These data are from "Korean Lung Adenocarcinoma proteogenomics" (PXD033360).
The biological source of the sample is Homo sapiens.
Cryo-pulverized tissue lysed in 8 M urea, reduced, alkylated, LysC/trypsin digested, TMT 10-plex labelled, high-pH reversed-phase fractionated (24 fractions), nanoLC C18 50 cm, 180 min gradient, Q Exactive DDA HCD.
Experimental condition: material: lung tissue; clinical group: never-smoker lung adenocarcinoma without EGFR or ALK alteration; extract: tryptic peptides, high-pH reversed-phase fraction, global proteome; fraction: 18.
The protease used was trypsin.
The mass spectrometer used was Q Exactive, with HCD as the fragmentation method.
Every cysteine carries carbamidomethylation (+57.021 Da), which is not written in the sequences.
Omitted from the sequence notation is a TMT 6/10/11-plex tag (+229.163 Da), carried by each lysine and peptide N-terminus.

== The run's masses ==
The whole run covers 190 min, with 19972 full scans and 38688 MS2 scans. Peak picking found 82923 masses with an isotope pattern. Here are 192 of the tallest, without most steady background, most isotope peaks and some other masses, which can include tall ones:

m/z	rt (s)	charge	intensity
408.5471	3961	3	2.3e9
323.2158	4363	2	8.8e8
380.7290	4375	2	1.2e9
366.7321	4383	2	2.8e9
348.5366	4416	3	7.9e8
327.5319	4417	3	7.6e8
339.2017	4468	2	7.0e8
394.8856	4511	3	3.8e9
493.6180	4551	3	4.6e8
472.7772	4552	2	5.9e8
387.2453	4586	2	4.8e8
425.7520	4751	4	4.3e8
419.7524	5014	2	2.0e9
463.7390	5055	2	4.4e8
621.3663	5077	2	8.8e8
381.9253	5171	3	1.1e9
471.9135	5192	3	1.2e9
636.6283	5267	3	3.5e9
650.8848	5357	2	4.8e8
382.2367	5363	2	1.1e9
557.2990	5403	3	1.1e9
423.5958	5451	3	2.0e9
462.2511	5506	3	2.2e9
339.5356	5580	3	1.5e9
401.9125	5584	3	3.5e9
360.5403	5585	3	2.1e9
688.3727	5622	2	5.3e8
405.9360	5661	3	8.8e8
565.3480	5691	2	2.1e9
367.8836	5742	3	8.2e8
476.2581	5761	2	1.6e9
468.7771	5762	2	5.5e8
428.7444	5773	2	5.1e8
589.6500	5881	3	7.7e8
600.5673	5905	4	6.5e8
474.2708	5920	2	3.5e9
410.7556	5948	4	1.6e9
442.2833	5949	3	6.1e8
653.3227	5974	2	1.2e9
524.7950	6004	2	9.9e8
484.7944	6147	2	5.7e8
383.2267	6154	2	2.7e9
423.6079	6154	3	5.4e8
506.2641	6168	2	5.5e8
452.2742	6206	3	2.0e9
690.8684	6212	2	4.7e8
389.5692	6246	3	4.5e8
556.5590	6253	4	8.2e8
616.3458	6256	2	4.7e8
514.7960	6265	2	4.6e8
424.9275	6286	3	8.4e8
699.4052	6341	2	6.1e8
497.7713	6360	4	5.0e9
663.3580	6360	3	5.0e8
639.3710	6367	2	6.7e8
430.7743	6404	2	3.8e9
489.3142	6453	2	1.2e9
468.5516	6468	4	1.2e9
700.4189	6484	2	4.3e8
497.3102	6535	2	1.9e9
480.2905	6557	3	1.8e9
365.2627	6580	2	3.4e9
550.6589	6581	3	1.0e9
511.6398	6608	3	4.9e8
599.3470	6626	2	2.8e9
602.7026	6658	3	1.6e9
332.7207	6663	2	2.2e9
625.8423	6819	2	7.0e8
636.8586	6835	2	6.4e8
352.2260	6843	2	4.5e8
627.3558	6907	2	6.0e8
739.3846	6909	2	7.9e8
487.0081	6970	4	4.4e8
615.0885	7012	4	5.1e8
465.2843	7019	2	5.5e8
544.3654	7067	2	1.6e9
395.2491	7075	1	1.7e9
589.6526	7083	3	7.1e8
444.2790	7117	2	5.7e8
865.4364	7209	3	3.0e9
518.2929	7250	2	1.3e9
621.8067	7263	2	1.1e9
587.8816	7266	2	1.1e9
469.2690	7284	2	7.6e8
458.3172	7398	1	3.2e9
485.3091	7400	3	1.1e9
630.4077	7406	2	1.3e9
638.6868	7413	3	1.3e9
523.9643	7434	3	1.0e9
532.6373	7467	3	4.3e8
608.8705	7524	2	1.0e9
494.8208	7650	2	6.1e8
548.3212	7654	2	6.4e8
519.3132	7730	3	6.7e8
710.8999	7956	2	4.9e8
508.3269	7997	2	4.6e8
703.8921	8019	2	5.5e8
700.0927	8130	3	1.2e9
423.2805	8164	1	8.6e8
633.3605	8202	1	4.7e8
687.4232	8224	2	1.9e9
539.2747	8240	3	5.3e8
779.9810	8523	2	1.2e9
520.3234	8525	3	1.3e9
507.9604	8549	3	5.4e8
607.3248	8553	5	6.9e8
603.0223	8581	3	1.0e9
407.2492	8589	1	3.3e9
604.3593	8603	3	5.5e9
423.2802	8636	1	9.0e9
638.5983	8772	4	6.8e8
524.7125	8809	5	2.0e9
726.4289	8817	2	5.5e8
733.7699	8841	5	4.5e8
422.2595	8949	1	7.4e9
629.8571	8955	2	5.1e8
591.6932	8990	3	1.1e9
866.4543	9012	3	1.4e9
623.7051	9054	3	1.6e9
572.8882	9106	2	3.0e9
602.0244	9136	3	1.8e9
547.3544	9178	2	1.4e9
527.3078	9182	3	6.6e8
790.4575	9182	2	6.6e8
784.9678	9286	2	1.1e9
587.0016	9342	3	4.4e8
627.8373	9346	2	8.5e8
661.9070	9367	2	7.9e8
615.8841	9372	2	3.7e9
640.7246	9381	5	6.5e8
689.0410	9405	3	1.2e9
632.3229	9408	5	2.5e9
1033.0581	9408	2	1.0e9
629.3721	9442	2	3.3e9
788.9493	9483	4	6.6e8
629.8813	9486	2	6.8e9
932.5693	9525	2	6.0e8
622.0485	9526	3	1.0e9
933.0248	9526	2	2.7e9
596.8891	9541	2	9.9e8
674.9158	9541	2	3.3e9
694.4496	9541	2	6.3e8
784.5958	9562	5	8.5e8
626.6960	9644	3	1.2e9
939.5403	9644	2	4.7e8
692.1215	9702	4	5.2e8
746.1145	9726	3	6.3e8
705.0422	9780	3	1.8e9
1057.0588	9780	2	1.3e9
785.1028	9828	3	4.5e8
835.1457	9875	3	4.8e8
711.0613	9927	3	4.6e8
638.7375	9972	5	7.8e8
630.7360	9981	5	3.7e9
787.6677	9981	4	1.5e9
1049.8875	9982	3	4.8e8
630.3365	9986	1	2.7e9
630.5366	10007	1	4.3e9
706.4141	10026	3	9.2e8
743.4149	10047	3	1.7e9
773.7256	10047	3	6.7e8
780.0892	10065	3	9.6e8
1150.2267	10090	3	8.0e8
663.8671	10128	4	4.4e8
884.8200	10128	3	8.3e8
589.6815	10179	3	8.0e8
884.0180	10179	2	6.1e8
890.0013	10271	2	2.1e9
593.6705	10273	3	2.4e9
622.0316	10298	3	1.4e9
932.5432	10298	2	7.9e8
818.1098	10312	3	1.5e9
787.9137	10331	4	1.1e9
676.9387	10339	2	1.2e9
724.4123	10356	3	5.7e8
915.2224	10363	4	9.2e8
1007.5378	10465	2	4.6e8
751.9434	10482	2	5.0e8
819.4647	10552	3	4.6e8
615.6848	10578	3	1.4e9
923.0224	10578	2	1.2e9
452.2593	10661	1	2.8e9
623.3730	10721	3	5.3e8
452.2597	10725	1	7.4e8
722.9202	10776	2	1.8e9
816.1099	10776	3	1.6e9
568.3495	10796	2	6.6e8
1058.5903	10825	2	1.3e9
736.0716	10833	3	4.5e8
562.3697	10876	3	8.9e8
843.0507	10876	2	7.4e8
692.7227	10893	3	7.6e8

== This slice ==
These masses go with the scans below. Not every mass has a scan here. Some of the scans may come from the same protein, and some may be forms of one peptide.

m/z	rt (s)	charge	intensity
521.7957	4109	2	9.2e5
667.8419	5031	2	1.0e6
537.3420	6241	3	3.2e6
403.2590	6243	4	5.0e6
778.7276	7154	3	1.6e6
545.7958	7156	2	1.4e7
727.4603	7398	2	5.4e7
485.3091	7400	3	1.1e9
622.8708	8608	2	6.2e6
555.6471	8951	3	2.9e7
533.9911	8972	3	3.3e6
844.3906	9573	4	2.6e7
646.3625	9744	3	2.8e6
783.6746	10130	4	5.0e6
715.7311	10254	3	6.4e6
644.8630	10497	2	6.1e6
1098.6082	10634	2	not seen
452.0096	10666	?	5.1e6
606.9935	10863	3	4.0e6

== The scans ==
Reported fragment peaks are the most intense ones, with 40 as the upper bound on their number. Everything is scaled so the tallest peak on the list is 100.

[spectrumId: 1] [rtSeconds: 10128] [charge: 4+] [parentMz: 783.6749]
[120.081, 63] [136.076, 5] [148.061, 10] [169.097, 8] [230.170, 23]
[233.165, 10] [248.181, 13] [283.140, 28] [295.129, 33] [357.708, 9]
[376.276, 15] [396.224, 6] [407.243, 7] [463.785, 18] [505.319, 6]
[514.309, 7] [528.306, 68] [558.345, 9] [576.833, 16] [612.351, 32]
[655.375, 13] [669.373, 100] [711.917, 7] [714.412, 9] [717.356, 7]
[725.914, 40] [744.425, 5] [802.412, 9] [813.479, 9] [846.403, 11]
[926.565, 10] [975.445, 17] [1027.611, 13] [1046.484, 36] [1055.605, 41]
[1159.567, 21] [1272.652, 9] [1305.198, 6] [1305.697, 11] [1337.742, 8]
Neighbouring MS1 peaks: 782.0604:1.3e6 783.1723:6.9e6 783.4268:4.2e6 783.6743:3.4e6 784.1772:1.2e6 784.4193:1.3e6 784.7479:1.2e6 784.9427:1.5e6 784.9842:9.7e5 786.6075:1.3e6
Proposed sequence: RAAGEVLEPANLLAEEKDEDLLFE picked at isotope +2
How sure: very likely, 90%
Source protein: V-type proton ATPase subunit D (ATP6V1D, Q9Y5K8)
Annotation: 120.081 [imm. F]; 148.061 [y1]; 169.097 [PA internal]; 230.170 [tag ion]; 283.140 [PAN internal]; 295.129 [y2]; 357.708 [b5 2+]; 396.224 [PANL internal]; 407.243 [b6 2+]; 463.785 [b7 2+]; 528.306 [b8 2+]; 576.833 [b9 2+]; 612.351 [b10 2+]; 669.373 [b11 2+]; 714.412 [b5]; 725.914 [b12 2+]; 813.479 [b6]; 926.565 [b7]; 1027.611 [a8]; 1055.605 [b8]; 1305.198 [b20 2+]; 1305.697 [b20 2+ isotope]; 1337.742 [b11]

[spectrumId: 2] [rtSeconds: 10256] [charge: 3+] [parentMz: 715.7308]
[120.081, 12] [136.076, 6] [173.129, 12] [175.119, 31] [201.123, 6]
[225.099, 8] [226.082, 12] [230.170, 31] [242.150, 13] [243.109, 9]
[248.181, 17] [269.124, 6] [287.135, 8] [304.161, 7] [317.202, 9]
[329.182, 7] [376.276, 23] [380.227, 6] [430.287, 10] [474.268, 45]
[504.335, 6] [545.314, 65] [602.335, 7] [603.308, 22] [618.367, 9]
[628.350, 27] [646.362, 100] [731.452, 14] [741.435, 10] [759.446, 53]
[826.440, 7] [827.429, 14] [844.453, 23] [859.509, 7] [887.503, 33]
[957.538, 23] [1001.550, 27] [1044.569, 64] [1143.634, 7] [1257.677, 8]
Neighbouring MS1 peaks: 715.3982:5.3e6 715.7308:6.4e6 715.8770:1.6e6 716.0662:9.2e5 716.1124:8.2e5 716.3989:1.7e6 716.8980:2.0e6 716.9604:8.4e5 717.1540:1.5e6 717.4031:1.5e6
Proposed sequence: SLDTLQNVSLQLEGLER picked at isotope +1
How sure: near certain, 99%
Source protein: Protein Daple (CCDC88C, Q9P219)
Annotation: 173.129 [SL-CO internal]; 175.119 [y1]; 201.123 [SL internal]; 230.170 [tag ion]; 242.150 [LQ internal]; 243.109 [QN internal]; 287.135 [y2-NH3]; 304.161 [y2]; 317.202 [b1]; 329.182 [SLQ internal]; 430.287 [b2]; 474.268 [y4]; 545.314 [b3]; 603.308 [y5]; 618.367 [a4]; 628.350 [b4-H2O]; 646.362 [b4]; 731.452 [a5]; 741.435 [b5-H2O]; 759.446 [b5]; 826.440 [y7-H2O]; 827.429 [y7-NH3]; 844.453 [y7]; 859.509 [a6]; 887.503 [b6]; 957.538 [y8]; 1001.550 [b7]; 1044.569 [y9]; 1143.634 [y10]; 1257.677 [y11]

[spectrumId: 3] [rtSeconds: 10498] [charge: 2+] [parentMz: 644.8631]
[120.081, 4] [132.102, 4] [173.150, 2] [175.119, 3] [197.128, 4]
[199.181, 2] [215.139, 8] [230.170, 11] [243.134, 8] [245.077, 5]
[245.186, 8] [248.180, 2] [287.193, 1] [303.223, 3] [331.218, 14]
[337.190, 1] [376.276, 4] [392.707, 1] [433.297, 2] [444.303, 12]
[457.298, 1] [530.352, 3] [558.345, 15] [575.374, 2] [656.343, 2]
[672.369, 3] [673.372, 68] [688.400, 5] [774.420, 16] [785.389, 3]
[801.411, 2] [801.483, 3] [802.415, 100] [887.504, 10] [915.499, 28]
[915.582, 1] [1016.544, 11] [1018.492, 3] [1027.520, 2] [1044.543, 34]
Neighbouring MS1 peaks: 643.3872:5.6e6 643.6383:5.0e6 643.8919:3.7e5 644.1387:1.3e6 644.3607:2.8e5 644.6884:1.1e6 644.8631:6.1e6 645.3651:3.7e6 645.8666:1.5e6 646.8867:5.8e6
Proposed sequence: TLNDELEII
How sure: near certain, 99%
Source protein: 60 kDa heat shock protein, mitochondrial (HSPD1, P10809)
Annotation: 132.102 [y1]; 215.139 [EL-CO internal]; 230.170 [tag ion]; 243.134 [EL internal]; 245.077 [DE internal]; 245.186 [y2]; 303.223 [a1]; 331.218 [b1]; 444.303 [b2]; 530.352 [a3]; 558.345 [b3]; 656.343 [b4-NH3]; 673.372 [b4]; 774.420 [a5]; 785.389 [b5-NH3]; 802.415 [b5]; 887.504 [a6]; 915.499 [b6]; 1016.544 [a7]; 1027.520 [b7-NH3]; 1044.543 [b7]

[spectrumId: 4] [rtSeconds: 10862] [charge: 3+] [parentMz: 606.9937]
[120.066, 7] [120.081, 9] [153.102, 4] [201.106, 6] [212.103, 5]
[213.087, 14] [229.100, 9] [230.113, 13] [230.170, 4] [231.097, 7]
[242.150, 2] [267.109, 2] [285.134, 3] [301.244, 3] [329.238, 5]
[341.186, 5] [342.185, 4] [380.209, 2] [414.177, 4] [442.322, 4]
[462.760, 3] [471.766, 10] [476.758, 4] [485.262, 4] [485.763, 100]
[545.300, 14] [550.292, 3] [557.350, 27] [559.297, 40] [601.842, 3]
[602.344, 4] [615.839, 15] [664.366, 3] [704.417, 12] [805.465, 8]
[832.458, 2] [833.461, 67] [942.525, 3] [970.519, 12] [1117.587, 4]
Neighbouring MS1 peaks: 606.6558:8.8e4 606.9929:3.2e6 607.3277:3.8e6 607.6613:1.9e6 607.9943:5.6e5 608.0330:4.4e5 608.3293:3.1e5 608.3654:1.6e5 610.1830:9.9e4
Proposed sequence: VLDFEHFLPMLQT
How sure: near certain, 99%
Source protein: Myosin light polypeptide 6 (MYL6, P60660)
Annotation: 120.066 [y1]; 120.081 [imm. F]; 201.106 [PM-CO internal]; 229.100 [PM internal]; 230.113 [y2-H2O]; 230.170 [tag ion]; 231.097 [y2-NH3]; 242.150 [LQ internal]; 267.109 [EH internal]; 285.134 [HF internal]; 301.244 [a1]; 329.238 [b1]; 342.185 [LPM internal]; 414.177 [FEH internal]; 442.322 [b2]; 476.758 [b6-H2O 2+]; 485.763 [b6 2+]; 550.292 [b7-H2O 2+]; 557.350 [b3]; 559.297 [b7 2+]; 615.839 [b8 2+]; 664.366 [b9 2+]; 704.417 [b4]; 805.465 [a5]; 833.461 [b5]; 942.525 [a6]; 970.519 [b6]; 1117.587 [b7]

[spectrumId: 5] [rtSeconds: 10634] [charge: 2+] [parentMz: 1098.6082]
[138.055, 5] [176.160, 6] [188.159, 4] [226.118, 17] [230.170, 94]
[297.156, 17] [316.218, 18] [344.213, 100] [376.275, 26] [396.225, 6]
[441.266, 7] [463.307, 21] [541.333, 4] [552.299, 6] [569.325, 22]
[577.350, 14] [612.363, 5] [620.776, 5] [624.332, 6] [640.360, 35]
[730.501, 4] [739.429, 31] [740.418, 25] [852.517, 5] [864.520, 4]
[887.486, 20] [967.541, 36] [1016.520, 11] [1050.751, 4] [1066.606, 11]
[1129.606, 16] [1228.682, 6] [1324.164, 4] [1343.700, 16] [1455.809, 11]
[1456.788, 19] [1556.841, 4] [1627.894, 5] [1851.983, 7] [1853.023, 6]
Proposed sequence: NPQAVLDVLEFYNSK picked at isotope +1
How sure: near certain, 99%
Source protein: Serine/threonine-protein kinase PAK 1 (PAK1, Q13153)
Annotation: 226.118 [PQ internal]; 230.170 [tag ion]; 297.156 [PQA internal]; 316.218 [a1]; 344.213 [b1]; 376.275 [y1]; 396.225 [PQAV internal]; 441.266 [b2]; 463.307 [y2]; 541.333 [a3]; 552.299 [b3-NH3]; 569.325 [b3]; 577.350 [y3]; 612.363 [a4]; 624.332 [PQAVLD internal]; 640.360 [b4]; 739.429 [b5]; 740.418 [y4]; 852.517 [b6]; 887.486 [y5]; 967.541 [b7]; 1016.520 [y6]; 1066.606 [b8]; 1129.606 [y7]; 1228.682 [y8]; 1343.700 [y9]; 1455.809 [b11]; 1456.788 [y10]; 1851.983 [y14]

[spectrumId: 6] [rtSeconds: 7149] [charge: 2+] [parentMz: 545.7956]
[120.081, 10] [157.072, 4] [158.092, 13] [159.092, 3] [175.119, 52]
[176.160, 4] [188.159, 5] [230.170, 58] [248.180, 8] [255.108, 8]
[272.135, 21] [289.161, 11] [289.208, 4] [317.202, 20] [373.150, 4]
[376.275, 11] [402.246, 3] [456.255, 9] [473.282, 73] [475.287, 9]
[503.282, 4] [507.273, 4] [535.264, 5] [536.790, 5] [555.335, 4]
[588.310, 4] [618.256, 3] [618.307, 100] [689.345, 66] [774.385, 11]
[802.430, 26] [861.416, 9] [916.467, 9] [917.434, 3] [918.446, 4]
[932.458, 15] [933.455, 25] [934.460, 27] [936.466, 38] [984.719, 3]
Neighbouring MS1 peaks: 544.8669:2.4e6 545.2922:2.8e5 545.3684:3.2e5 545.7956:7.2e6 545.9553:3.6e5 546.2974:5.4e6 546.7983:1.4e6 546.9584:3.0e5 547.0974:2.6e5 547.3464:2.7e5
Proposed sequence: SWDAINR
How sure: near certain, 99%
Source protein: Lysosomal Pro-X carboxypeptidase (PRCP, P42785)
Annotation: 158.092 [y1-NH3]; 159.092 [imm. W]; 175.119 [y1]; 230.170 [tag ion]; 272.135 [y2-NH3]; 289.161 [y2]; 289.208 [a1]; 317.202 [b1]; 373.150 [WDA internal]; 402.246 [y3]; 456.255 [y4-NH3]; 473.282 [y4]; 475.287 [a2]; 503.282 [b2]; 536.790 [p-H2O 2+]; 588.310 [y5]; 618.307 [b3]; 689.345 [b4]; 774.385 [y6]; 802.430 [b5]; 916.467 [b6]

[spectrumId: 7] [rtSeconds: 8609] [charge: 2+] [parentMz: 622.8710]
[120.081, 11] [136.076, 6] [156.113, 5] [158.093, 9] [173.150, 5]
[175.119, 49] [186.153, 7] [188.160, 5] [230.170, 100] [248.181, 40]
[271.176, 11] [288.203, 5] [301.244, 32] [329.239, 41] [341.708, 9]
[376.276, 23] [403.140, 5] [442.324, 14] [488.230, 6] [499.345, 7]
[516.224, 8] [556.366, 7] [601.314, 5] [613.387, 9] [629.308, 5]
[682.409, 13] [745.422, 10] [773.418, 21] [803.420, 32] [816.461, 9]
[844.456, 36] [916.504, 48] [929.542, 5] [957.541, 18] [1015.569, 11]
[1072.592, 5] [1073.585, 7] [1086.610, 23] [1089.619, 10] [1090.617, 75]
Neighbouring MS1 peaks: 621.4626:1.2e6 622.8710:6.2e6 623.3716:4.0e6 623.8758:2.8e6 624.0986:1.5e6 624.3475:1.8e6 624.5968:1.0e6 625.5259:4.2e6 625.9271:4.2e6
Proposed sequence: VLGGGCALLR
How sure: near certain, 99%
Source protein: 60 kDa heat shock protein, mitochondrial (HSPD1, P10809)
Annotation: 158.093 [y1-NH3]; 175.119 [y1]; 230.170 [tag ion]; 271.176 [y2-NH3]; 288.203 [y2]; 301.244 [a1]; 329.239 [b1]; 442.324 [b2]; 499.345 [b3]; 556.366 [b4]; 613.387 [b5]; 745.422 [a6]; 773.418 [b6]; 803.420 [y8]; 816.461 [a7]; 844.456 [b7]; 916.504 [y9]; 929.542 [a8]; 957.541 [b8]

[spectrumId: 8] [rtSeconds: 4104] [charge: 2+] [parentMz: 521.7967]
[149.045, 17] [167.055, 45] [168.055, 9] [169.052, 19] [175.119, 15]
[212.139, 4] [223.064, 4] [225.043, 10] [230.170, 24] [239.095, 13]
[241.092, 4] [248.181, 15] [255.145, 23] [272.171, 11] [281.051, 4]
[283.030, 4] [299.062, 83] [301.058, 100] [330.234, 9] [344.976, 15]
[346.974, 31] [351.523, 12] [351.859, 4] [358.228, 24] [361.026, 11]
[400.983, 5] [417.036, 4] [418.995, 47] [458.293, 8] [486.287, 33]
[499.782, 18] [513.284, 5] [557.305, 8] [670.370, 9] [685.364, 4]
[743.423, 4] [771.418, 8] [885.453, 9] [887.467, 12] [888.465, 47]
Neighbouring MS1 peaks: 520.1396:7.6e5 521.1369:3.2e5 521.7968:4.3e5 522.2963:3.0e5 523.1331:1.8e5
Proposed sequence: QQPSTPR
How sure: likely, 80%
Source protein: Threonine synthase-like 2 (THNSL2, Q86YJ6), if the peptide is right
Annotation: 175.119 [y1]; 230.170 [tag ion]; 255.145 [y2-NH3]; 272.171 [y2]; 330.234 [a1]; 358.228 [b1]; 458.293 [a2]; 486.287 [b2]; 513.284 [p-NH3 2+]; 557.305 [y5]; 670.370 [b4]; 685.364 [y6]; 743.423 [a5]; 771.418 [b5]

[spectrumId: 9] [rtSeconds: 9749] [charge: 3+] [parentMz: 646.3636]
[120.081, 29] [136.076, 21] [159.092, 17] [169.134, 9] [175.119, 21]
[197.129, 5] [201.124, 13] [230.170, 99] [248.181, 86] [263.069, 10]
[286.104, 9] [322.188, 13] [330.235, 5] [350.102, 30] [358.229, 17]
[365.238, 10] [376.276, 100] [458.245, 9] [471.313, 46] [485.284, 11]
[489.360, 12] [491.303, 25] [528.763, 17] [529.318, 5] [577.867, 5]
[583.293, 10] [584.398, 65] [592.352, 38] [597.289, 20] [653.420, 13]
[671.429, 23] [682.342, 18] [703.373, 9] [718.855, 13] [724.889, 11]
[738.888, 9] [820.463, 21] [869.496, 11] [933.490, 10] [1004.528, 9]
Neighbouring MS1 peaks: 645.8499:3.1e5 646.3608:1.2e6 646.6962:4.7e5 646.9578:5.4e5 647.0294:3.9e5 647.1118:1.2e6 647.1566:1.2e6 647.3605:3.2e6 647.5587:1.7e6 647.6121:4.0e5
Proposed sequence: GALLSM[Oxidation]DALDLTDK
How sure: very likely, 90%
Source protein: Apoptosis-associated speck-like protein containing a CARD (PYCARD, Q9ULZ3)
Annotation: 201.124 [LS internal]; 230.170 [tag ion]; 263.069 [M[Oxidation]D internal]; 330.235 [a2]; 350.102 [SM[Oxidation]D internal]; 358.229 [b2]; 376.276 [y1]; 471.313 [b3]; 491.303 [y2]; 584.398 [b4]; 592.352 [y3]; 653.420 [b5-H2O]; 671.429 [b5]; 820.463 [y5]; 869.496 [b7-CH4SO]; 933.490 [b7]; 1004.528 [b8]

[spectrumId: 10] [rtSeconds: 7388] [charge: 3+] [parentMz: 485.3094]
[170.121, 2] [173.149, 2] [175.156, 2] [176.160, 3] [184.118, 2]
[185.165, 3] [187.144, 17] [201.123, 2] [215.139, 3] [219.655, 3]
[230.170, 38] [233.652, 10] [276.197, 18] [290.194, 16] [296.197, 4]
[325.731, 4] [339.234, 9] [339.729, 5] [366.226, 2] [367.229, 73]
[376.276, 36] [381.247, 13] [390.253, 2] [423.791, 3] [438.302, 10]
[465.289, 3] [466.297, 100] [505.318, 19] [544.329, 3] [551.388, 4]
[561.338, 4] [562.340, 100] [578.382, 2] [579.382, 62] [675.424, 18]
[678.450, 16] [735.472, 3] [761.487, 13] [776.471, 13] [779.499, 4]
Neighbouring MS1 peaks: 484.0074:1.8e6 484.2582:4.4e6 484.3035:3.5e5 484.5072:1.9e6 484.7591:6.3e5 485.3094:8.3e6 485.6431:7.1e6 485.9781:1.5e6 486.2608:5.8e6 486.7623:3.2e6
Proposed sequence: HVLVTLGEK
How sure: near certain, 99%
Source protein: Myosin light polypeptide 6 (MYL6, P60660)
Annotation: 184.118 [b1 2+]; 187.144 [TL-CO internal]; 201.123 [VT internal]; 215.139 [TL internal]; 230.170 [tag ion]; 233.652 [b2 2+]; 290.194 [b3 2+]; 339.234 [a1]; 339.729 [b4 2+]; 367.229 [b1]; 376.276 [y1]; 381.247 [b5-H2O 2+]; 390.253 [b5 2+]; 438.302 [a2]; 466.297 [b2]; 505.318 [y2]; 544.329 [y3-H2O]; 551.388 [a3]; 562.340 [y3]; 579.382 [b3]; 675.424 [y4]; 678.450 [b4]; 761.487 [b5-H2O]; 776.471 [y5]; 779.499 [b5]

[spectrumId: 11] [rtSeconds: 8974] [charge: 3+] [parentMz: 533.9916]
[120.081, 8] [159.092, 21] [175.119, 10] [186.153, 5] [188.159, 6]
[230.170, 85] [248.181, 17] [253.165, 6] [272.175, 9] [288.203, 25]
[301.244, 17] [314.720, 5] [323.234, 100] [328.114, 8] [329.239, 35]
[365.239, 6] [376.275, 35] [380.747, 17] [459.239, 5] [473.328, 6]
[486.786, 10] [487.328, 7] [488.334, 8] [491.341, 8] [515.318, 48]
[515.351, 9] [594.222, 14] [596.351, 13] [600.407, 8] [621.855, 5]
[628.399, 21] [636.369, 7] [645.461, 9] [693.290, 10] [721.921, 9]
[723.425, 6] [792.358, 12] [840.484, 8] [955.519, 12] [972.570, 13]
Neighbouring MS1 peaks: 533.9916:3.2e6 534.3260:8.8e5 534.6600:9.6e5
Proposed sequence: VWIPDDLRK
How sure: near certain, 99%
Source protein: Peroxisomal ATPase PEX1 (PEX1, O43933)
Annotation: 159.092 [imm. W]; 230.170 [tag ion]; 301.244 [a1]; 314.720 [y3-NH3 2+]; 323.234 [y3 2+]; 328.114 [PDD internal]; 329.239 [b1]; 376.275 [y1]; 380.747 [y4 2+]; 486.786 [y6 2+]; 487.328 [a2]; 515.318 [b2]; 515.351 [y2-NH3]; 600.407 [a3]; 628.399 [b3]; 636.369 [y8 2+]; 645.461 [y3]; 840.484 [b5]; 972.570 [y6]

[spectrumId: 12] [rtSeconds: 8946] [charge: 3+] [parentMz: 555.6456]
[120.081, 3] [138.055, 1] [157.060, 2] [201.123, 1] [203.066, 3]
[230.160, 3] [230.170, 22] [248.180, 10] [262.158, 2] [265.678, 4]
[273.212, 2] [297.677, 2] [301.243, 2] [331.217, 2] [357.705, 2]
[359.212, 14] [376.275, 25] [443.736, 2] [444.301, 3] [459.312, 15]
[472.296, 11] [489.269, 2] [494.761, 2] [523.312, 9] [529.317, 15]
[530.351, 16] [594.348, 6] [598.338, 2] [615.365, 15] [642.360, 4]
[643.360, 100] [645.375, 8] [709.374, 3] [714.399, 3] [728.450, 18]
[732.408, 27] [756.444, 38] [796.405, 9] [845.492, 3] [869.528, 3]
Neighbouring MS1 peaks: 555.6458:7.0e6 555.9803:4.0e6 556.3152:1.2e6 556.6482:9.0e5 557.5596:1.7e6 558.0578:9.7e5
Proposed sequence: EIGNIISDAM[Oxidation]K
How sure: near certain, 99%
Source protein: 60 kDa heat shock protein, mitochondrial (HSPD1, P10809)
Annotation: 201.123 [IS internal]; 203.066 [SD internal]; 230.160 [y2-CH4SO 2+]; 230.170 [tag ion]; 262.158 [y2 2+]; 265.678 [y3-CH4SO 2+]; 297.677 [y3 2+]; 331.217 [a1]; 359.212 [b1]; 376.275 [y1]; 444.301 [a2]; 459.312 [y2-CH4SO]; 472.296 [b2]; 523.312 [y2]; 529.317 [b3]; 530.351 [y3-CH4SO]; 594.348 [y3]; 615.365 [a4]; 643.360 [b4]; 645.375 [y4-CH4SO]; 709.374 [y4]; 728.450 [a5]; 732.408 [y5-CH4SO]; 756.444 [b5]; 796.405 [y5]; 845.492 [y6-CH4SO]; 869.528 [b6]

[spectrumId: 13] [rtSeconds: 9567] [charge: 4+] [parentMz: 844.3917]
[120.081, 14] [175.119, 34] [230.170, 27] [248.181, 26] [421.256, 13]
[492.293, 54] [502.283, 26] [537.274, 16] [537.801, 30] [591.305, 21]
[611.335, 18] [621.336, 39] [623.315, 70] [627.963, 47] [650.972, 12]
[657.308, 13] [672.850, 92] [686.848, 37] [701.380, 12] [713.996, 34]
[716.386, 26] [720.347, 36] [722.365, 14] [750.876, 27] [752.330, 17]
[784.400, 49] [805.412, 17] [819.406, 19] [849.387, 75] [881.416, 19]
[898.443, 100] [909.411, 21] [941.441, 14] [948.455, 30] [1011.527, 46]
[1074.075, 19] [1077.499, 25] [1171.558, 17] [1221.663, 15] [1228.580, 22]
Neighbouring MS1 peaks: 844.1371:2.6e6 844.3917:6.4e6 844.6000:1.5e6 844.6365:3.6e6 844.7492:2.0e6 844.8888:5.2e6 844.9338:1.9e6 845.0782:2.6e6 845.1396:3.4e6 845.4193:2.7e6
Proposed sequence: MTEEEVEM[Oxidation]LVAGHEDSNGCINYEAFVR
How sure: very likely, 90%
Source protein: Myosin light polypeptide 6 (MYL6, P60660)
Annotation: 120.081 [imm. F]; 175.119 [y1]; 230.170 [tag ion]; 421.256 [y3]; 492.293 [y4]; 591.305 [b3]; 621.336 [y5]; 720.347 [b4]; 784.400 [y6]; 849.387 [b5]; 881.416 [y7-NH3]; 898.443 [y7]; 948.455 [b6]; 1011.527 [y8]; 1077.499 [b7]; 1171.558 [y9]; 1228.580 [y10]

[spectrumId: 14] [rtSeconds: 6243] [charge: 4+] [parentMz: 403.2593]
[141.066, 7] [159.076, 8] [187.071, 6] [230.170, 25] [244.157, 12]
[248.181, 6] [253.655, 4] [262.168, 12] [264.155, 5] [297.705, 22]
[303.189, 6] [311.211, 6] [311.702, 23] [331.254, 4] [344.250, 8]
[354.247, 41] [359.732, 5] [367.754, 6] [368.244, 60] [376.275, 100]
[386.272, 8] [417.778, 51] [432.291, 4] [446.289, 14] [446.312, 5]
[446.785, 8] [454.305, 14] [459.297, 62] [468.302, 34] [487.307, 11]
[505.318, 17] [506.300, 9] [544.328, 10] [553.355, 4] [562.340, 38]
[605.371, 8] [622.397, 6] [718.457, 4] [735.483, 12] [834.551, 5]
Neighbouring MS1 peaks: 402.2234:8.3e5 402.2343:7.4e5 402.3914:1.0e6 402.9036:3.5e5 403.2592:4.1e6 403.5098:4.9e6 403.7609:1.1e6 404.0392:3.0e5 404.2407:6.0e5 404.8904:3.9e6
Compared with scan 10, the neutral mass is about 156.10 Da heavier. The peaks in common include that scan's y1, y2 and y3. Moved by the same mass, divided by the ion's charge: that scan's b1 2+ to 262.168 (b2 2+ here), b2 to 622.397 (b3 here), b2 2+ to 311.702 (b3 2+ here), b3 to 735.483 (b4 here), b3 2+ to 368.244 (b4 2+ here).
Proposed sequence: RHVLVTLGEK
How sure: near certain, 99%
Source protein: Myosin light polypeptide 6 (MYL6, P60660)
Annotation: 159.076 [GE-CO internal]; 187.071 [GE internal]; 230.170 [tag ion]; 244.157 [y2-H2O 2+]; 253.655 [b2-NH3 2+]; 262.168 [b2 2+]; 303.189 [b3-NH3 2+]; 311.702 [b3 2+]; 359.732 [b4-NH3 2+]; 368.244 [b4 2+]; 376.275 [y1]; 386.272 [b1]; 417.778 [b5 2+]; 459.297 [b6-H2O 2+]; 468.302 [b6 2+]; 487.307 [y2-H2O]; 505.318 [y2]; 506.300 [b2-NH3]; 544.328 [y3-H2O]; 553.355 [b8 2+]; 562.340 [y3]; 605.371 [b3-NH3]; 622.397 [b3]; 718.457 [b4-NH3]; 735.483 [b4]; 834.551 [b5]

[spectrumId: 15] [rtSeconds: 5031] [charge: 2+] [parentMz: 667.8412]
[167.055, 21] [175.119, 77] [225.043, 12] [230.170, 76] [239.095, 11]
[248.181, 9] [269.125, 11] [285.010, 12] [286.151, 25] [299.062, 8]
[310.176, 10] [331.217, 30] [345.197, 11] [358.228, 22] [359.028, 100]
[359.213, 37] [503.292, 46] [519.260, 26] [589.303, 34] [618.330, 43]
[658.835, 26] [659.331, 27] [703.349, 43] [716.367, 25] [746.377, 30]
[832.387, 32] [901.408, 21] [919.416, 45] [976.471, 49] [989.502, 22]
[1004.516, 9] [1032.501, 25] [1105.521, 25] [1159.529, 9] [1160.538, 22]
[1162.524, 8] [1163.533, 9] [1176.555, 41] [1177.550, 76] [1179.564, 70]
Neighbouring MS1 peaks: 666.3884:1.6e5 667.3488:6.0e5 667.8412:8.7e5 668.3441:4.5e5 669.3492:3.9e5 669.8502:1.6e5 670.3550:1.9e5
Proposed sequence: ETENESLQR
How sure: near certain, 99%
Source protein: Protein Daple (CCDC88C, Q9P219)
Annotation: 175.119 [y1]; 230.170 [tag ion]; 286.151 [y2-NH3]; 331.217 [a1]; 359.213 [b1]; 503.292 [y4]; 589.303 [b3]; 658.835 [p-H2O 2+]; 659.331 [p-NH3 2+]; 703.349 [b4]; 746.377 [y6]; 832.387 [b5]; 901.408 [b6-H2O]; 919.416 [b6]; 976.471 [y8]; 1032.501 [b7]

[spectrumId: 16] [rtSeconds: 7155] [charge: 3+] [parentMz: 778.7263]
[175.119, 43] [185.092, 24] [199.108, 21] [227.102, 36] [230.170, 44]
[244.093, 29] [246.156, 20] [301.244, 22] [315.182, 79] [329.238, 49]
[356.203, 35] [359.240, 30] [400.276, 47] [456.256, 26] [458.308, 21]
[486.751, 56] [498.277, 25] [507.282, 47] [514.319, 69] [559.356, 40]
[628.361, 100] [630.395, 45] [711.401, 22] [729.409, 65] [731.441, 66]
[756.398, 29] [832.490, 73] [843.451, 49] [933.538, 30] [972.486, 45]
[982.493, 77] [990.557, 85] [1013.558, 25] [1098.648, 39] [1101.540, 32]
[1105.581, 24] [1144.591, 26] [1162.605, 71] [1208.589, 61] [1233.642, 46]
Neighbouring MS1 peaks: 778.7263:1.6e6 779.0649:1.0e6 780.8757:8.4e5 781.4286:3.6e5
Proposed sequence: VANNTNEEAGDGTTTATVLAR
How sure: near certain, 99%
Source protein: 60 kDa heat shock protein, mitochondrial (HSPD1, P10809)
Annotation: 175.119 [y1]; 230.170 [tag ion]; 244.093 [NE internal]; 246.156 [y2]; 301.244 [a1]; 329.238 [b1]; 359.240 [y3]; 400.276 [b2]; 458.308 [y4]; 514.319 [b3]; 559.356 [y5]; 628.361 [b4]; 630.395 [y6]; 711.401 [b5-H2O]; 729.409 [b5]; 731.441 [y7]; 832.490 [y8]; 843.451 [b6]; 933.538 [y9]; 972.486 [b7]; 990.557 [y10]; 1101.540 [b8]; 1105.581 [y11]; 1144.591 [y12-H2O]; 1162.605 [y12]; 1233.642 [y13]

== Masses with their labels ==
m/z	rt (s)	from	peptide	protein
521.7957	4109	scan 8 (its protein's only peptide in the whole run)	QQPSTPR (uncertain)	THNSL2, if the peptide is right (rests on one peptide)
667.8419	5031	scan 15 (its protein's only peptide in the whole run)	ETENESLQR	CCDC88C (rests on one peptide)
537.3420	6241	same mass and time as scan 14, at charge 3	RHVLVTLGEK	MYL6
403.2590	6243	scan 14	RHVLVTLGEK	MYL6
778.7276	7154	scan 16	VANNTNEEAGDGTTTATVLAR	HSPD1
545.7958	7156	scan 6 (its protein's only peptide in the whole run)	SWDAINR	PRCP (rests on one peptide)
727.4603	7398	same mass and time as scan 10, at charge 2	HVLVTLGEK	MYL6
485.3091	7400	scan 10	HVLVTLGEK	MYL6
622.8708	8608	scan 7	VLGGGCALLR	HSPD1
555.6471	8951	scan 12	EIGNIISDAM[Oxidation]K	HSPD1
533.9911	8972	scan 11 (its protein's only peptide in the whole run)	VWIPDDLRK	PEX1 (rests on one peptide)
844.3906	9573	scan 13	MTEEEVEM[Oxidation]LVAGHEDSNGCINYEAFVR	MYL6
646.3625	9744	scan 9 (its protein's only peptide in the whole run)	GALLSM[Oxidation]DALDLTDK	PYCARD (rests on one peptide)
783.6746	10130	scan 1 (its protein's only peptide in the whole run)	RAAGEVLEPANLLAEEKDEDLLFE picked at isotope +2	ATP6V1D (rests on one peptide)
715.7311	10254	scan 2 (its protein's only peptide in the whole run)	SLDTLQNVSLQLEGLER picked at isotope +1	CCDC88C (rests on one peptide)
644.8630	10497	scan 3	TLNDELEII	HSPD1
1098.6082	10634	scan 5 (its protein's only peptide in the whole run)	NPQAVLDVLEFYNSK picked at isotope +1	PAK1 (rests on one peptide)
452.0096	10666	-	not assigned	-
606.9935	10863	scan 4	VLDFEHFLPMLQT	MYL6

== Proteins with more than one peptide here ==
- Scans 2 and 15: 2 peptides of Protein Daple (CCDC88C, Q9P219). These scans cover residues 681-697 and 1147-1155 of its 2028 residues.
- Scans 3, 7, 12 and 16: 4 peptides of 60 kDa heat shock protein, mitochondrial (HSPD1, P10809). These scans cover residues 101-121, 181-191, 206-214 and 437-446 of its 573 residues.
- Scans 4, 10, 13 and 14: 4 peptides of Myosin light polypeptide 6 (MYL6, P60660). These scans cover residues 64-76 and 110-146 of its 151 residues.